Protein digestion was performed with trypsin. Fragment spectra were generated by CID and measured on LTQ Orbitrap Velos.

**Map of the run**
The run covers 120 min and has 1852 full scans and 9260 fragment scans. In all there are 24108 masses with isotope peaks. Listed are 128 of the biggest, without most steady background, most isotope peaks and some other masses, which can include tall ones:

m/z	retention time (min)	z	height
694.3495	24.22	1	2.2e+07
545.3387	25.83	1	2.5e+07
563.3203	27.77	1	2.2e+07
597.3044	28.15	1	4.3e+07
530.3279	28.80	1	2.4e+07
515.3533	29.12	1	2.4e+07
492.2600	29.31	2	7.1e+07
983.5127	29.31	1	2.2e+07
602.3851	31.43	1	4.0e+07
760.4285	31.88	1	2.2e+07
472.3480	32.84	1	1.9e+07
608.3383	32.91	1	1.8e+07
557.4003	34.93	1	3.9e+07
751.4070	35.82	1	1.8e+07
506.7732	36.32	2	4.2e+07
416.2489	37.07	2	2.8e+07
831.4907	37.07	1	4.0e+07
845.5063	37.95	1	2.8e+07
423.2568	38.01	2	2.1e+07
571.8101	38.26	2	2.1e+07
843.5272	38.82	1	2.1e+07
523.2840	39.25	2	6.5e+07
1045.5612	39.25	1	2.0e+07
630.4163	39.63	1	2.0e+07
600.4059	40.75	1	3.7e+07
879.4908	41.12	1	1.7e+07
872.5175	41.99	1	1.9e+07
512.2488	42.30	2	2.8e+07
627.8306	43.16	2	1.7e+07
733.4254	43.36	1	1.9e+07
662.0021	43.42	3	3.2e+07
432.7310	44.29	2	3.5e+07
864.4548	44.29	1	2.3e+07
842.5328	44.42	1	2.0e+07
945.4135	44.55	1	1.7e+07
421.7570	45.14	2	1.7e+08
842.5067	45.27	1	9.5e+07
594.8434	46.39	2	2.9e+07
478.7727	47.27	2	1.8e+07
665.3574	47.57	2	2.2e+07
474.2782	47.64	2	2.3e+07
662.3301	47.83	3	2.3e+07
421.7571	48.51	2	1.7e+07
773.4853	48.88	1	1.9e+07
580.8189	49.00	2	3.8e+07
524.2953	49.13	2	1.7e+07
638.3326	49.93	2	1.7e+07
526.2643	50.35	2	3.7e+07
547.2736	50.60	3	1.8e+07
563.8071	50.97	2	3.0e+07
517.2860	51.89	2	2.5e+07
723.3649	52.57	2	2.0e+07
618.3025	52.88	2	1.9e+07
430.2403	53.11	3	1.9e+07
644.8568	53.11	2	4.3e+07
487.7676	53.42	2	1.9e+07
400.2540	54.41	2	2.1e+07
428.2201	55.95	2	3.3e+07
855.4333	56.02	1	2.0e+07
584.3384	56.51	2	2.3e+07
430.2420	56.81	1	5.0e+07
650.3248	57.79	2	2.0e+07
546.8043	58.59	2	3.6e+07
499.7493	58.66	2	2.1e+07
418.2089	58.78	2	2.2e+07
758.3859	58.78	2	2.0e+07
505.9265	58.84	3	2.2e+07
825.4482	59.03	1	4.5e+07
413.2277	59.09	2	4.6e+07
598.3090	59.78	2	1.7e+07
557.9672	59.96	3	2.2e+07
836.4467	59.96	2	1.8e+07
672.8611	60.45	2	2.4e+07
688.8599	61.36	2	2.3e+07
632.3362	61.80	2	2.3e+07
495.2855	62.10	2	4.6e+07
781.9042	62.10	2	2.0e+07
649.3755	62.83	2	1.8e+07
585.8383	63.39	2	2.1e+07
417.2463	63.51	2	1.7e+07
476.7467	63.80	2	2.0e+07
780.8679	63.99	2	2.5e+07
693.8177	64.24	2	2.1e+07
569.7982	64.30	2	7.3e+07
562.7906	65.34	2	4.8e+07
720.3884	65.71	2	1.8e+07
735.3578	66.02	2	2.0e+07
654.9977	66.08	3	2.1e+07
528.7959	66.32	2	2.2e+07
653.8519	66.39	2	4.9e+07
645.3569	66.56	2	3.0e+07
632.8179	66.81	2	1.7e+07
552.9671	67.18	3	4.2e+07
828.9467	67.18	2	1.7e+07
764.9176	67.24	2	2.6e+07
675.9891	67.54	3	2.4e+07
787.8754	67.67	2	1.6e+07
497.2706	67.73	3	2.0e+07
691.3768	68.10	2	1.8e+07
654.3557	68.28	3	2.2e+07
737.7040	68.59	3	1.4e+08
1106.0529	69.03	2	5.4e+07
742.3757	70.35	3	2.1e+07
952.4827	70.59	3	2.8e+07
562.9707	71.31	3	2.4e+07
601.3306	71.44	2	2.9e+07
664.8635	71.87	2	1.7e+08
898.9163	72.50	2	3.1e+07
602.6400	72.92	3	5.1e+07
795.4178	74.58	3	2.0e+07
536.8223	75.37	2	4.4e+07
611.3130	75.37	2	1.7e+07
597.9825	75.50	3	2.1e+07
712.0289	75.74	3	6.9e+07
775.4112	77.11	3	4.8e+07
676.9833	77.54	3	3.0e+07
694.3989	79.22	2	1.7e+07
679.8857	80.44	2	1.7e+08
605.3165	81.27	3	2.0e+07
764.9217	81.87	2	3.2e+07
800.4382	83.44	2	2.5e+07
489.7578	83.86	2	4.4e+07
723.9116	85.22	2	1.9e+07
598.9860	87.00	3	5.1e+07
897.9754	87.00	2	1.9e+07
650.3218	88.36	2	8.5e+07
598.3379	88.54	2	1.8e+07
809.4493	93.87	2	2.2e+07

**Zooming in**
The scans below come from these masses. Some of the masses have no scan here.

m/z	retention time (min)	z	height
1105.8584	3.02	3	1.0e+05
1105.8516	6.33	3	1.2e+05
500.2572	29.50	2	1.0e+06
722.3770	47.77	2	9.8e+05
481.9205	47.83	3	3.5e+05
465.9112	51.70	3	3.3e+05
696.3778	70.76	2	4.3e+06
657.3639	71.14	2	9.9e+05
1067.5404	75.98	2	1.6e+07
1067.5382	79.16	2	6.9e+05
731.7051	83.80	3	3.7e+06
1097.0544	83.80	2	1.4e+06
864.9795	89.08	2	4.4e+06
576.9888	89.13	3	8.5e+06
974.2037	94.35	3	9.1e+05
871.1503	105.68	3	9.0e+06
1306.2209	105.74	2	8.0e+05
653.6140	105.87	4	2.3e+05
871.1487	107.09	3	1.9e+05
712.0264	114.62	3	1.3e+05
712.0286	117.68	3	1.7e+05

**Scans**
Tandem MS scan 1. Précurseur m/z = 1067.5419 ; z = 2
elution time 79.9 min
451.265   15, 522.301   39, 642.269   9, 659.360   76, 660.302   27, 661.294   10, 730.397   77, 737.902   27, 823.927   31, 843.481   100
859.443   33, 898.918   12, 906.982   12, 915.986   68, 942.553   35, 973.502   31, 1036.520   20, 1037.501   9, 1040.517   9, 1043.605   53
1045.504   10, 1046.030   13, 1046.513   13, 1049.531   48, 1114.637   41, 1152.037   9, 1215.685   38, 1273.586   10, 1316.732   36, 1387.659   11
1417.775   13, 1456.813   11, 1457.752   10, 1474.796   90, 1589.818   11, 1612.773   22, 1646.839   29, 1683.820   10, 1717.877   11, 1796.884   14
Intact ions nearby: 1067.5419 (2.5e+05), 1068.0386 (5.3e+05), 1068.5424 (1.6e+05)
Ions assigned: [(451.27, "y3"), (522.30, "y4"), (659.36, "y5"), (730.40, "y6"), (843.48, "y7"), (942.55, "y8"), (1043.61, "y9"), (1114.64, "y10"), (1215.69, "y11"), (1316.73, "y12"), (1417.78, "y13"), (1474.80, "y14"), (737.90, "y14^2"), (1589.82, "y15"), (1646.84, "y16"), (823.93, "y16^2"), (1717.88, "y17"), (859.44, "y17^2"), (915.99, "y18^2"), (973.50, "y19^2"), (1612.77, "b17"), (1683.82, "b18"), (1796.88, "b19"), (1457.75, "y14-17"), (906.98, "y18-18^2"), (642.27, "b7-18"), (1273.59, "b14-18")]
Leading candidate: TSDIAGDGTTTATVLAHAIYR (99%)

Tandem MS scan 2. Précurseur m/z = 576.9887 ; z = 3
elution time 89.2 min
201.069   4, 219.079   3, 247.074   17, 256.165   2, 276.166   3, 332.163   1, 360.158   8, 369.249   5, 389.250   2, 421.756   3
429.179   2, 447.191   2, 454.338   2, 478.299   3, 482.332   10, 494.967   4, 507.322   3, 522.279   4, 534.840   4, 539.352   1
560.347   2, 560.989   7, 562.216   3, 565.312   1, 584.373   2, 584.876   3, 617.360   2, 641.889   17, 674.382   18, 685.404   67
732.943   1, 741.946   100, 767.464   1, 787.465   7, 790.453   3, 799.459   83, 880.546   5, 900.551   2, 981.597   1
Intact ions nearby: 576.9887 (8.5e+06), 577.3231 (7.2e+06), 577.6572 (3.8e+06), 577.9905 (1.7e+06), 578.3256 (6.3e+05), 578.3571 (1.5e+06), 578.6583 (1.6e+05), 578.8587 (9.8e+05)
Ions assigned: [(421.76, "y7^2"), (478.30, "y8^2"), (534.84, "y9^2"), (584.37, "y10^2"), (641.89, "y11^2"), (685.40, "y12^2"), (741.95, "y13^2"), (494.97, "y13^3"), (799.46, "y14^2"), (247.07, "b2"), (360.16, "b3"), (447.19, "b4"), (562.22, "b5"), (522.28, "b9^2"), (732.94, "y13-18^2"), (790.45, "y14-18^2"), (429.18, "b4-18"), (219.08, "a2"), (332.16, "a3"), (584.88, "y10^2+i")]
Leading candidate: MDISDVLIRPILSEK (99%)

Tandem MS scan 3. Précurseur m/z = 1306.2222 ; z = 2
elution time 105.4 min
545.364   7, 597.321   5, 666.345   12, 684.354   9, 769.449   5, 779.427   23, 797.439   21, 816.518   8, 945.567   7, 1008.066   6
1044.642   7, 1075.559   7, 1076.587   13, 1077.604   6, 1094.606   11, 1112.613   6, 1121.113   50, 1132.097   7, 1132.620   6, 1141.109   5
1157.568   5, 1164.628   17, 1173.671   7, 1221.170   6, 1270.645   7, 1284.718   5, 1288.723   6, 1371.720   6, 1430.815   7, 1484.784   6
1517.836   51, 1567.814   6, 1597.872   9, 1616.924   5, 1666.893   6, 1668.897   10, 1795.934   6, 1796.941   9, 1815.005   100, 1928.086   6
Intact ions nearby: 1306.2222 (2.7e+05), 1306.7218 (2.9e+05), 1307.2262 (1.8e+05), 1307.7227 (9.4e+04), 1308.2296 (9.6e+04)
Ions assigned: [(545.36, "y5"), (816.52, "y8"), (945.57, "y9"), (1173.67, "y11"), (1430.82, "y13"), (1517.84, "y14"), (1815.01, "y17"), (1928.09, "y18"), (1008.07, "y19^2"), (1121.11, "y21^2"), (1164.63, "y22^2"), (1221.17, "y23^2"), (597.32, "b6"), (684.35, "b7"), (797.44, "b8"), (1094.61, "b11"), (1567.81, "b15"), (1666.89, "b16"), (1795.93, "b17"), (1141.11, "b22^2"), (666.35, "b7-18"), (779.43, "b8-18"), (1076.59, "b11-18"), (1075.56, "b21-18^2"), (1132.10, "b22-18^2"), (769.45, "a8"), (1796.94, "b17+i")]
Leading candidate: IGLSPESLPTVSKEEVESAITLLAK (99%)

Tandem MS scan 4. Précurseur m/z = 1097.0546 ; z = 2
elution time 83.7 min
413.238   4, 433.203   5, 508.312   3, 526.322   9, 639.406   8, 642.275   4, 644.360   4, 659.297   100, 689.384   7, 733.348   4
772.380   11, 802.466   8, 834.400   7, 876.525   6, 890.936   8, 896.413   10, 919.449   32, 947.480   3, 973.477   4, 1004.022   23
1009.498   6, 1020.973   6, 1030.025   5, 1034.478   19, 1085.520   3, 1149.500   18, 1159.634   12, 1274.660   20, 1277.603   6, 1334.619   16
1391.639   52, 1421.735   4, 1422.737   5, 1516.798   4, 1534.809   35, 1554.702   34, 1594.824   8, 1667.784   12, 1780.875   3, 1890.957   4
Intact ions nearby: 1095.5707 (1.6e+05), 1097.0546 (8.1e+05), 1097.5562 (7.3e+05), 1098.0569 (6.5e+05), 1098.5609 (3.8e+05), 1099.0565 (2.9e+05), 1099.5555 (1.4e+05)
Ions assigned: [(433.20, "y3"), (659.30, "y5"), (772.38, "y6"), (919.45, "y7"), (1034.48, "y8"), (1149.50, "y9"), (1277.60, "y10"), (1334.62, "y11"), (1391.64, "y12"), (1554.70, "y13"), (1667.78, "y14"), (834.40, "y14^2"), (1780.88, "y15"), (890.94, "y15^2"), (947.48, "y16^2"), (1004.02, "y17^2"), (413.24, "b4"), (526.32, "b5"), (639.41, "b6"), (802.47, "b7"), (1159.63, "b11"), (1274.66, "b12"), (1421.74, "b13"), (1534.81, "b14"), (642.28, "y5-17"), (508.31, "b5-18"), (1516.80, "b14-18"), (1422.74, "b13+i")]
Leading candidate: ADLLLLYGGKDDFIPEEER (99%)

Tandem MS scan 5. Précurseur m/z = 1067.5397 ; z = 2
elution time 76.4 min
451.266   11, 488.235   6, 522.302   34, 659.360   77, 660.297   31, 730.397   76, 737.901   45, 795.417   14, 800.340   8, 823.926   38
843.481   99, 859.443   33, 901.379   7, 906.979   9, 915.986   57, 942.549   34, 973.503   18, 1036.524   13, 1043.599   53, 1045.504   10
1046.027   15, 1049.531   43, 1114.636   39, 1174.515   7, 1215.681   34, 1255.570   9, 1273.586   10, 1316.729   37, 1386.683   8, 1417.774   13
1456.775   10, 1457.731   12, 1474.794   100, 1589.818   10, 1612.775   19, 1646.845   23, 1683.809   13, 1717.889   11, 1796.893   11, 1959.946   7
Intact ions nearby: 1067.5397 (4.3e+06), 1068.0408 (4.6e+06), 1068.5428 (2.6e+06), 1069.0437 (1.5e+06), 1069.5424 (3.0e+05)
Same precursor as scan 1, but 4 min earlier. Shared peaks include scan 1's y14^2, y15, y16, y16^2, y17, y17^2, y18^2 and y19^2.
Ions assigned: [(451.27, "y3"), (522.30, "y4"), (659.36, "y5"), (730.40, "y6"), (843.48, "y7"), (942.55, "y8"), (1043.60, "y9"), (1114.64, "y10"), (1215.68, "y11"), (1316.73, "y12"), (1417.77, "y13"), (1474.79, "y14"), (737.90, "y14^2"), (1589.82, "y15"), (795.42, "y15^2"), (1646.85, "y16"), (823.93, "y16^2"), (1717.89, "y17"), (859.44, "y17^2"), (915.99, "y18^2"), (973.50, "y19^2"), (488.24, "b5"), (1612.78, "b17"), (1683.81, "b18"), (1796.89, "b19"), (1959.95, "b20"), (1456.78, "y14-18"), (906.98, "y18-18^2"), (800.34, "b9-18"), (901.38, "b10-18"), (1174.52, "b13-18"), (1273.59, "b14-18")]
Leading candidate: TSDIAGDGTTTATVLAHAIYR (99%)

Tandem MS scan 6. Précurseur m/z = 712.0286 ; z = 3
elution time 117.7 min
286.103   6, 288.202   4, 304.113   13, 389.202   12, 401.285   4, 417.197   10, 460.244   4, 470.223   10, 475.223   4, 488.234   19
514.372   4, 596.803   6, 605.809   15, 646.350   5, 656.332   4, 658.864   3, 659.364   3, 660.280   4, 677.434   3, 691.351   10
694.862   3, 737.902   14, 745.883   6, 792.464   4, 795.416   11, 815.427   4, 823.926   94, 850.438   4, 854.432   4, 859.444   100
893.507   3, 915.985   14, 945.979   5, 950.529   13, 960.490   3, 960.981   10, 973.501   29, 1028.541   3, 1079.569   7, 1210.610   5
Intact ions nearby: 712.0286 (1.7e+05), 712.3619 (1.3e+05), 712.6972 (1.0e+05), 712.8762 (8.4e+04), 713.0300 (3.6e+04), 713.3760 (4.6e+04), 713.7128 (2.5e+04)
The same neutral mass as scan 5, at another charge, but 41 min later. The peaks in common include scan 5's b5, y5, y14^2, y15^2, y16^2, y17^2, y18^2 and y19^2.
Ions assigned: [(659.36, "y5"), (658.86, "y12^2"), (737.90, "y14^2"), (795.42, "y15^2"), (823.93, "y16^2"), (859.44, "y17^2"), (915.99, "y18^2"), (973.50, "y19^2"), (304.11, "b3"), (417.20, "b4"), (488.23, "b5"), (660.28, "b7"), (850.44, "y17-18^2"), (286.10, "b3-18"), (470.22, "b5-18"), (389.20, "a4")]
Leading candidate: TSDIAGDGTTTATVLAHAIYR (90%)

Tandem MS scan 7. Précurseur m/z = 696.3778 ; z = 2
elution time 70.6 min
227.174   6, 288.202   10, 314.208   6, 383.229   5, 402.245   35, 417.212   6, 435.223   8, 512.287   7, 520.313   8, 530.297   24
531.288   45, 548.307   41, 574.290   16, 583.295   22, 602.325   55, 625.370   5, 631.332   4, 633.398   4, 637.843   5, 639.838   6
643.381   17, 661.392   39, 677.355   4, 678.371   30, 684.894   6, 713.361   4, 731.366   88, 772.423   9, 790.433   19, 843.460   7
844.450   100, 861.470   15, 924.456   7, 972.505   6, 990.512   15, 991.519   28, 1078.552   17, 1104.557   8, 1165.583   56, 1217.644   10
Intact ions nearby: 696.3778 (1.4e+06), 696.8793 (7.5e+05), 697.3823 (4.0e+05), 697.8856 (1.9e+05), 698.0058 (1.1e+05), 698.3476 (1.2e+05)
Ions assigned: [(288.20, "y2"), (402.25, "y3"), (531.29, "y4"), (602.33, "y5"), (731.37, "y6"), (844.45, "y7"), (991.52, "y8"), (1078.55, "y9"), (1165.58, "y10"), (583.30, "y10^2"), (639.84, "y11^2"), (227.17, "b2"), (314.21, "b3"), (548.31, "b5"), (661.39, "b6"), (790.43, "b7"), (861.47, "b8"), (990.51, "b9"), (1104.56, "b10"), (1217.64, "b11"), (713.36, "y6-18"), (574.29, "y10-18^2"), (383.23, "b4-18"), (530.30, "b5-18"), (643.38, "b6-18"), (772.42, "b7-18"), (843.46, "b8-18"), (972.51, "b9-18"), (520.31, "a5"), (633.40, "a6"), (435.22, "int. LSSF")]
Leading candidate: ILSSFIEAENIR (99%)

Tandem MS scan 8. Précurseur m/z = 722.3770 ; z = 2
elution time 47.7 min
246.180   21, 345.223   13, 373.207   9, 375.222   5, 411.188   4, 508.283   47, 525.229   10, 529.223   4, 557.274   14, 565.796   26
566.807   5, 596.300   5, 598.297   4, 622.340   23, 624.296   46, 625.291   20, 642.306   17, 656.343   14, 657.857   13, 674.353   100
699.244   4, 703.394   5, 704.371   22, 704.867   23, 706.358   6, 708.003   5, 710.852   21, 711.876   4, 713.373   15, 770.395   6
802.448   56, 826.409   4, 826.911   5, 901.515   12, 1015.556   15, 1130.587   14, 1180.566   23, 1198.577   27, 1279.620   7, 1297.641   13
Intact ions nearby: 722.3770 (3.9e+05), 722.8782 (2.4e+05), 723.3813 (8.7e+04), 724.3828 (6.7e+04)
Ions assigned: [(246.18, "y2"), (375.22, "y3"), (674.35, "y6"), (802.45, "y7"), (901.52, "y8"), (1015.56, "y9"), (508.28, "y9^2"), (1130.59, "y10"), (565.80, "y10^2"), (622.34, "y11^2"), (657.86, "y12^2"), (642.31, "b6"), (770.40, "b7"), (1198.58, "b11"), (1297.64, "b12"), (656.34, "y6-18"), (411.19, "b4-18"), (525.23, "b5-18"), (624.30, "b6-18"), (1180.57, "b11-18"), (1279.62, "b12-18"), (713.37, "precursor-18^2")]
Leading candidate: Q[+0.9840]AIDNVKPAMEVK (99%)

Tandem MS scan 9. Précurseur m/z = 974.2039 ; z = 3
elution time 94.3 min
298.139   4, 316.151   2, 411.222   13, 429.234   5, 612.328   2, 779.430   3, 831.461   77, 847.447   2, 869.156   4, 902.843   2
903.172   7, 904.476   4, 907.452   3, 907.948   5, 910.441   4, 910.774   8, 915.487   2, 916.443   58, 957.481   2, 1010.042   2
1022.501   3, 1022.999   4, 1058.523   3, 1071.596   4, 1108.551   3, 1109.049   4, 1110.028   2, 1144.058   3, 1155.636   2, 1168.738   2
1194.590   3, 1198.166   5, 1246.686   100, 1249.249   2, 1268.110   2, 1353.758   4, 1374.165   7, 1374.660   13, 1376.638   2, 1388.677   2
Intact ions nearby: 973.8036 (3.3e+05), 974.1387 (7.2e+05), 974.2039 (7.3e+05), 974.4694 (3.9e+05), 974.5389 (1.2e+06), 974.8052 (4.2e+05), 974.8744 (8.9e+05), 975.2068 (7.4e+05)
Ions assigned: [(612.33, "y6"), (1071.60, "y20^2"), (1198.17, "y23^2"), (1246.69, "y24^2"), (869.16, "y25^3"), (1353.76, "y26^2"), (902.84, "y26^3"), (316.15, "b3"), (429.23, "b4"), (779.43, "b8"), (298.14, "b3-18"), (411.22, "b4-18"), (903.17, "y26^3+i")]
Leading candidate: DVTLPPGVTVLDDPNTVILHVIPPKAEA (60%); else anything else (40%)

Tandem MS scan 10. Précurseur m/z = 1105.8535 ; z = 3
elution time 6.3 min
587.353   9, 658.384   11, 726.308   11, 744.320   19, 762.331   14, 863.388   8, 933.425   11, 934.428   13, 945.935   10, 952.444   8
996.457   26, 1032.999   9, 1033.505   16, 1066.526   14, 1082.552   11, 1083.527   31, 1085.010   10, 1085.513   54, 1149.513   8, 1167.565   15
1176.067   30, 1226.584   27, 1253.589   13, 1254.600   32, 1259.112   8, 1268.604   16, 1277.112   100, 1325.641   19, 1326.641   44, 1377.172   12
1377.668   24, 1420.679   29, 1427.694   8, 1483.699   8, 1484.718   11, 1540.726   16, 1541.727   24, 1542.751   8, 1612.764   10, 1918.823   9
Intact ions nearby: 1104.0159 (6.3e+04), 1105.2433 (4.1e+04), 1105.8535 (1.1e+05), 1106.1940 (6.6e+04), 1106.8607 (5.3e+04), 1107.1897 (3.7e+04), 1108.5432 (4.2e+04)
Ions assigned: [(1082.55, "y9"), (1033.00, "y18^2"), (1083.53, "y19^2"), (1176.07, "y21^2"), (1226.58, "y22^2"), (1277.11, "y23^2"), (1326.64, "y24^2"), (1377.17, "y25^2"), (1420.68, "y26^2"), (762.33, "b7"), (863.39, "b8"), (1149.51, "b11"), (1167.57, "y21-17^2"), (1268.60, "y23-17^2"), (744.32, "b7-18"), (1033.51, "y18^2+i"), (1377.67, "y25^2+i")]
Leading candidate: MDQ[+0.9840]VSTVTTNATNTFDSFATVVEDVTNHIR picked at isotope +1 (90%)

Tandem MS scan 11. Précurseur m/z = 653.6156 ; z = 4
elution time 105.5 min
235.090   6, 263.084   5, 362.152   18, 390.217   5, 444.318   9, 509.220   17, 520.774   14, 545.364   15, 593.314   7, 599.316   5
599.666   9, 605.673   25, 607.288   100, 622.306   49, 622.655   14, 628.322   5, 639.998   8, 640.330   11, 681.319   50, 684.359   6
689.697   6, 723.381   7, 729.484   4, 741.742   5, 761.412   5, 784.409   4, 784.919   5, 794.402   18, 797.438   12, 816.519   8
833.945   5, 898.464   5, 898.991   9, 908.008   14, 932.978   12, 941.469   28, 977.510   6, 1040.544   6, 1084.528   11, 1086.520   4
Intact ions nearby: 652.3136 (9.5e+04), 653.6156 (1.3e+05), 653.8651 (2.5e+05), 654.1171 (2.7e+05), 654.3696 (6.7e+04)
Same neutral mass as scan 3, at another charge and at about the same time. Shared peaks include scan 3's b7, b8, y5 and y8.
Ions assigned: [(444.32, "y4"), (545.36, "y5"), (729.48, "y7"), (816.52, "y8"), (908.01, "y17^2"), (605.67, "y17^3"), (684.36, "b7"), (797.44, "b8"), (784.41, "b15^2"), (833.95, "b16^2"), (898.46, "b17^2"), (977.51, "b19^2"), (898.99, "y17-18^2"), (932.98, "b18-18^2")]
Leading candidate: IGLSPESLPTVSKEEVESAITLLAK (90%)

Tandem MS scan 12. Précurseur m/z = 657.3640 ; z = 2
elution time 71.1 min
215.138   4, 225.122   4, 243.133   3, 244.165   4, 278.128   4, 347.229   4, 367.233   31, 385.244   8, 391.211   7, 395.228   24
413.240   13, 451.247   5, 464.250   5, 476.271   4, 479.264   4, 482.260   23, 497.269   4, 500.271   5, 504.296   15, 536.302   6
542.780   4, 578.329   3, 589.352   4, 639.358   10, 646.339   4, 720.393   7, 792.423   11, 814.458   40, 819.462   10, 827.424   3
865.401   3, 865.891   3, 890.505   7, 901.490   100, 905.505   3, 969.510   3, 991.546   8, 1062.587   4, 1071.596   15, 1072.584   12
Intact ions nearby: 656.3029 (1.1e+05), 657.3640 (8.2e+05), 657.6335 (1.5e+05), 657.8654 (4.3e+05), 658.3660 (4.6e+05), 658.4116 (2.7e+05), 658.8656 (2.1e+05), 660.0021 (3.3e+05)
Ions assigned: [(278.13, "y2"), (391.21, "y3"), (504.30, "y4"), (814.46, "y7"), (901.49, "y8"), (451.25, "y8^2"), (1071.60, "y10"), (536.30, "y10^2"), (243.13, "b2"), (413.24, "b4"), (500.27, "b5"), (225.12, "b2-18"), (395.23, "b4-18"), (482.26, "b5-18"), (792.42, "b8-18"), (905.51, "b9-18"), (215.14, "a2"), (385.24, "a4")]
Leading candidate: EIGISPNVIICR (99%)

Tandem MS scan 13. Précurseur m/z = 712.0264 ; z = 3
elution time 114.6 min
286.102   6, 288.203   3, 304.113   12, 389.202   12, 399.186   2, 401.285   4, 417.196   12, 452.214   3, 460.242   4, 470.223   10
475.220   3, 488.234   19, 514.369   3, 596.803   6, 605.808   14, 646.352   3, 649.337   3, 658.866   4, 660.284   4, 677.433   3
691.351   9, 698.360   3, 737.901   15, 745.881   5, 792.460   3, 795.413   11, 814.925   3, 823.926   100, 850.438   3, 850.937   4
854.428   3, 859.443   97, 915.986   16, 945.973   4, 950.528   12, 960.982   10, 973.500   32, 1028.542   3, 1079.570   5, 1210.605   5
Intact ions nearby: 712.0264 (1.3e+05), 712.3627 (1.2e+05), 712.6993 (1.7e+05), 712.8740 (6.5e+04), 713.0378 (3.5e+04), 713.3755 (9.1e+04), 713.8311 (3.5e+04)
The same precursor as scan 6, but 3 min earlier. Recurring here: scan 6's b7, y12^2, y14^2, y15^2, y16^2, y17^2, y18^2 and y19^2.
Ions assigned: [(658.87, "y12^2"), (737.90, "y14^2"), (795.41, "y15^2"), (823.93, "y16^2"), (859.44, "y17^2"), (915.99, "y18^2"), (973.50, "y19^2"), (649.34, "y19^3"), (304.11, "b3"), (417.20, "b4"), (488.23, "b5"), (660.28, "b7"), (814.93, "y16-18^2"), (850.44, "y17-18^2"), (850.94, "y17-17^2"), (286.10, "b3-18"), (399.19, "b4-18"), (470.22, "b5-18"), (389.20, "a4"), (460.24, "a5")]
Leading candidate: TSDIAGDGTTTATVLAHAIYR (90%)

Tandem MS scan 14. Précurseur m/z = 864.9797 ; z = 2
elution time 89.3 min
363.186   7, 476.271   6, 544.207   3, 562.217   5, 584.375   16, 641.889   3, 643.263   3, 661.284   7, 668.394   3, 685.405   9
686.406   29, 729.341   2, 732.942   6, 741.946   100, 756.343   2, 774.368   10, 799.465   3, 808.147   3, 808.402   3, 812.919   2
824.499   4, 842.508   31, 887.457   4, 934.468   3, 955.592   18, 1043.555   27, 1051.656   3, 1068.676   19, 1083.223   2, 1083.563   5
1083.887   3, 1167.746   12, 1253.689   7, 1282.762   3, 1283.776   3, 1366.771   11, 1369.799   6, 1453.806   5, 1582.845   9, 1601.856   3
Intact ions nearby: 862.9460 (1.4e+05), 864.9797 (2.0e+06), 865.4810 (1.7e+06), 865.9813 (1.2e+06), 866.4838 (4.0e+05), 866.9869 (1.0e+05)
The same neutral mass as scan 2, in a different charge state and at about the same time. Shared peaks include that scan's b5, y10^2, y11^2, y12^2, y13^2 and y14^2.
Ions assigned: [(363.19, "y3"), (476.27, "y4"), (686.41, "y6"), (842.51, "y7"), (955.59, "y8"), (1068.68, "y9"), (1167.75, "y10"), (584.38, "y10^2"), (1282.76, "y11"), (641.89, "y11^2"), (1369.80, "y12"), (685.41, "y12^2"), (741.95, "y13^2"), (799.47, "y14^2"), (562.22, "b5"), (661.28, "b6"), (774.37, "b7"), (887.46, "b8"), (1043.56, "b9"), (1253.69, "b11"), (1366.77, "b12"), (1453.81, "b13"), (1582.85, "b14"), (668.39, "y6-18"), (824.50, "y7-18"), (1051.66, "y9-17"), (732.94, "y13-18^2"), (544.21, "b5-18"), (1283.78, "y11+i")]
Leading candidate: MDISDVLIRPILSEK (99%)

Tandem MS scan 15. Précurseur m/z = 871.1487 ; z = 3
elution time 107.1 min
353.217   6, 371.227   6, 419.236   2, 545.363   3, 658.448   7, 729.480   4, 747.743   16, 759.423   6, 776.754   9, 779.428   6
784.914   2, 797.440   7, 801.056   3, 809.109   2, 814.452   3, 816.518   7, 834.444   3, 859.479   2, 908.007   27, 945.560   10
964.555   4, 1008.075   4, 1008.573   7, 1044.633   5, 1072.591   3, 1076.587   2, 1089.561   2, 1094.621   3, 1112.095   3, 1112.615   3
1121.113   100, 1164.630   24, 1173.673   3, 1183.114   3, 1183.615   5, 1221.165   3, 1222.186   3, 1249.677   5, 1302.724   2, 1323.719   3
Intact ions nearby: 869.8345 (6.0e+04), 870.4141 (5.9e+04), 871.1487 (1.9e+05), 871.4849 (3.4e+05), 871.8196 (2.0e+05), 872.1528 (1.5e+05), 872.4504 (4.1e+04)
Same neutral mass as scan 3, at another charge, but 2 min later. Shared peaks include that scan's y5, y8, y9, y11, y19^2, y21^2, y22^2 and y23^2.
Ions assigned: [(545.36, "y5"), (658.45, "y6"), (729.48, "y7"), (816.52, "y8"), (945.56, "y9"), (1044.63, "y10"), (1173.67, "y11"), (1302.72, "y12"), (759.42, "y14^2"), (859.48, "y16^2"), (908.01, "y17^2"), (964.56, "y18^2"), (1008.08, "y19^2"), (1072.59, "y20^2"), (1121.11, "y21^2"), (1164.63, "y22^2"), (776.75, "y22^3"), (1221.17, "y23^2"), (814.45, "y23^3"), (1249.68, "y24^2"), (371.23, "b4"), (797.44, "b8"), (1094.62, "b11"), (1112.10, "y21-18^2"), (1112.62, "y21-17^2"), (353.22, "b4-18"), (779.43, "b8-18"), (1076.59, "b11-18"), (1008.57, "y19^2+i")]
Leading candidate: IGLSPESLPTVSKEEVESAITLLAK (99%)

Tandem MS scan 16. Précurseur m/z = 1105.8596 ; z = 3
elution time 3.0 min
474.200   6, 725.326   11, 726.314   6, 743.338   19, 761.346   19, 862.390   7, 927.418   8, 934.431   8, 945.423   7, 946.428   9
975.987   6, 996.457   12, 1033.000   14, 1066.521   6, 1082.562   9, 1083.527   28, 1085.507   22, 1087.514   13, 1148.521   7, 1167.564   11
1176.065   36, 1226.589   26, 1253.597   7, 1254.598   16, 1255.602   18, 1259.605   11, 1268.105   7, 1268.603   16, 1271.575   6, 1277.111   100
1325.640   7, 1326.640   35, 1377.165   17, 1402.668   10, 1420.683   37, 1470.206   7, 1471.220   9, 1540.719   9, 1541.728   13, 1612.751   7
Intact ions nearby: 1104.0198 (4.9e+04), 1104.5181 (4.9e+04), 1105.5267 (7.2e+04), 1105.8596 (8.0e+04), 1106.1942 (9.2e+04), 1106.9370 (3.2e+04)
Ions assigned: [(1082.56, "y9"), (975.99, "y17^2"), (1033.00, "y18^2"), (1083.53, "y19^2"), (1176.07, "y21^2"), (1226.59, "y22^2"), (1277.11, "y23^2"), (1326.64, "y24^2"), (1377.17, "y25^2"), (1420.68, "y26^2"), (1470.21, "y27^2"), (474.20, "b4"), (761.35, "b7"), (862.39, "b8"), (1148.52, "b11"), (1167.56, "y21-17^2"), (1268.11, "y23-18^2"), (1268.60, "y23-17^2"), (743.34, "b7-18"), (945.42, "b9-18"), (946.43, "b9-17")]
Leading candidate: MDQVSTVTTNATNTFDSFATVVEDVTNHIR picked at isotope +2 (90%)

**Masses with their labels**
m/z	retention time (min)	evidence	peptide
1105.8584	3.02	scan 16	MDQVSTVTTNATNTFDSFATVVEDVTNHIR picked at isotope +2
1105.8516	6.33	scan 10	MDQ[+0.9840]VSTVTTNATNTFDSFATVVEDVTNHIR picked at isotope +1
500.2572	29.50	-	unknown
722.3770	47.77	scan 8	Q[+0.9840]AIDNVKPAMEVK
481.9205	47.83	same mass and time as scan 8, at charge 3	Q[+0.9840]AIDNVKPAMEVK
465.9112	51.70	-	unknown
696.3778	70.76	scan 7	ILSSFIEAENIR
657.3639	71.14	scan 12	EIGISPNVIICR
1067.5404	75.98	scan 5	TSDIAGDGTTTATVLAHAIYR
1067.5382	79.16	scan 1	TSDIAGDGTTTATVLAHAIYR
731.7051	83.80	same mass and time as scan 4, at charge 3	ADLLLLYGGKDDFIPEEER
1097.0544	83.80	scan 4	ADLLLLYGGKDDFIPEEER
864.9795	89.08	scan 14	MDISDVLIRPILSEK
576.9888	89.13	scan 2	MDISDVLIRPILSEK
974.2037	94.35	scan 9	DVTLPPGVTVLDDPNTVILHVIPPKAEA (uncertain)
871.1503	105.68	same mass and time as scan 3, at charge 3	IGLSPESLPTVSKEEVESAITLLAK
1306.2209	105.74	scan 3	IGLSPESLPTVSKEEVESAITLLAK
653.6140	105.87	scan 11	IGLSPESLPTVSKEEVESAITLLAK
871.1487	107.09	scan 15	IGLSPESLPTVSKEEVESAITLLAK
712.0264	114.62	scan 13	TSDIAGDGTTTATVLAHAIYR
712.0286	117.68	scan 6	TSDIAGDGTTTATVLAHAIYR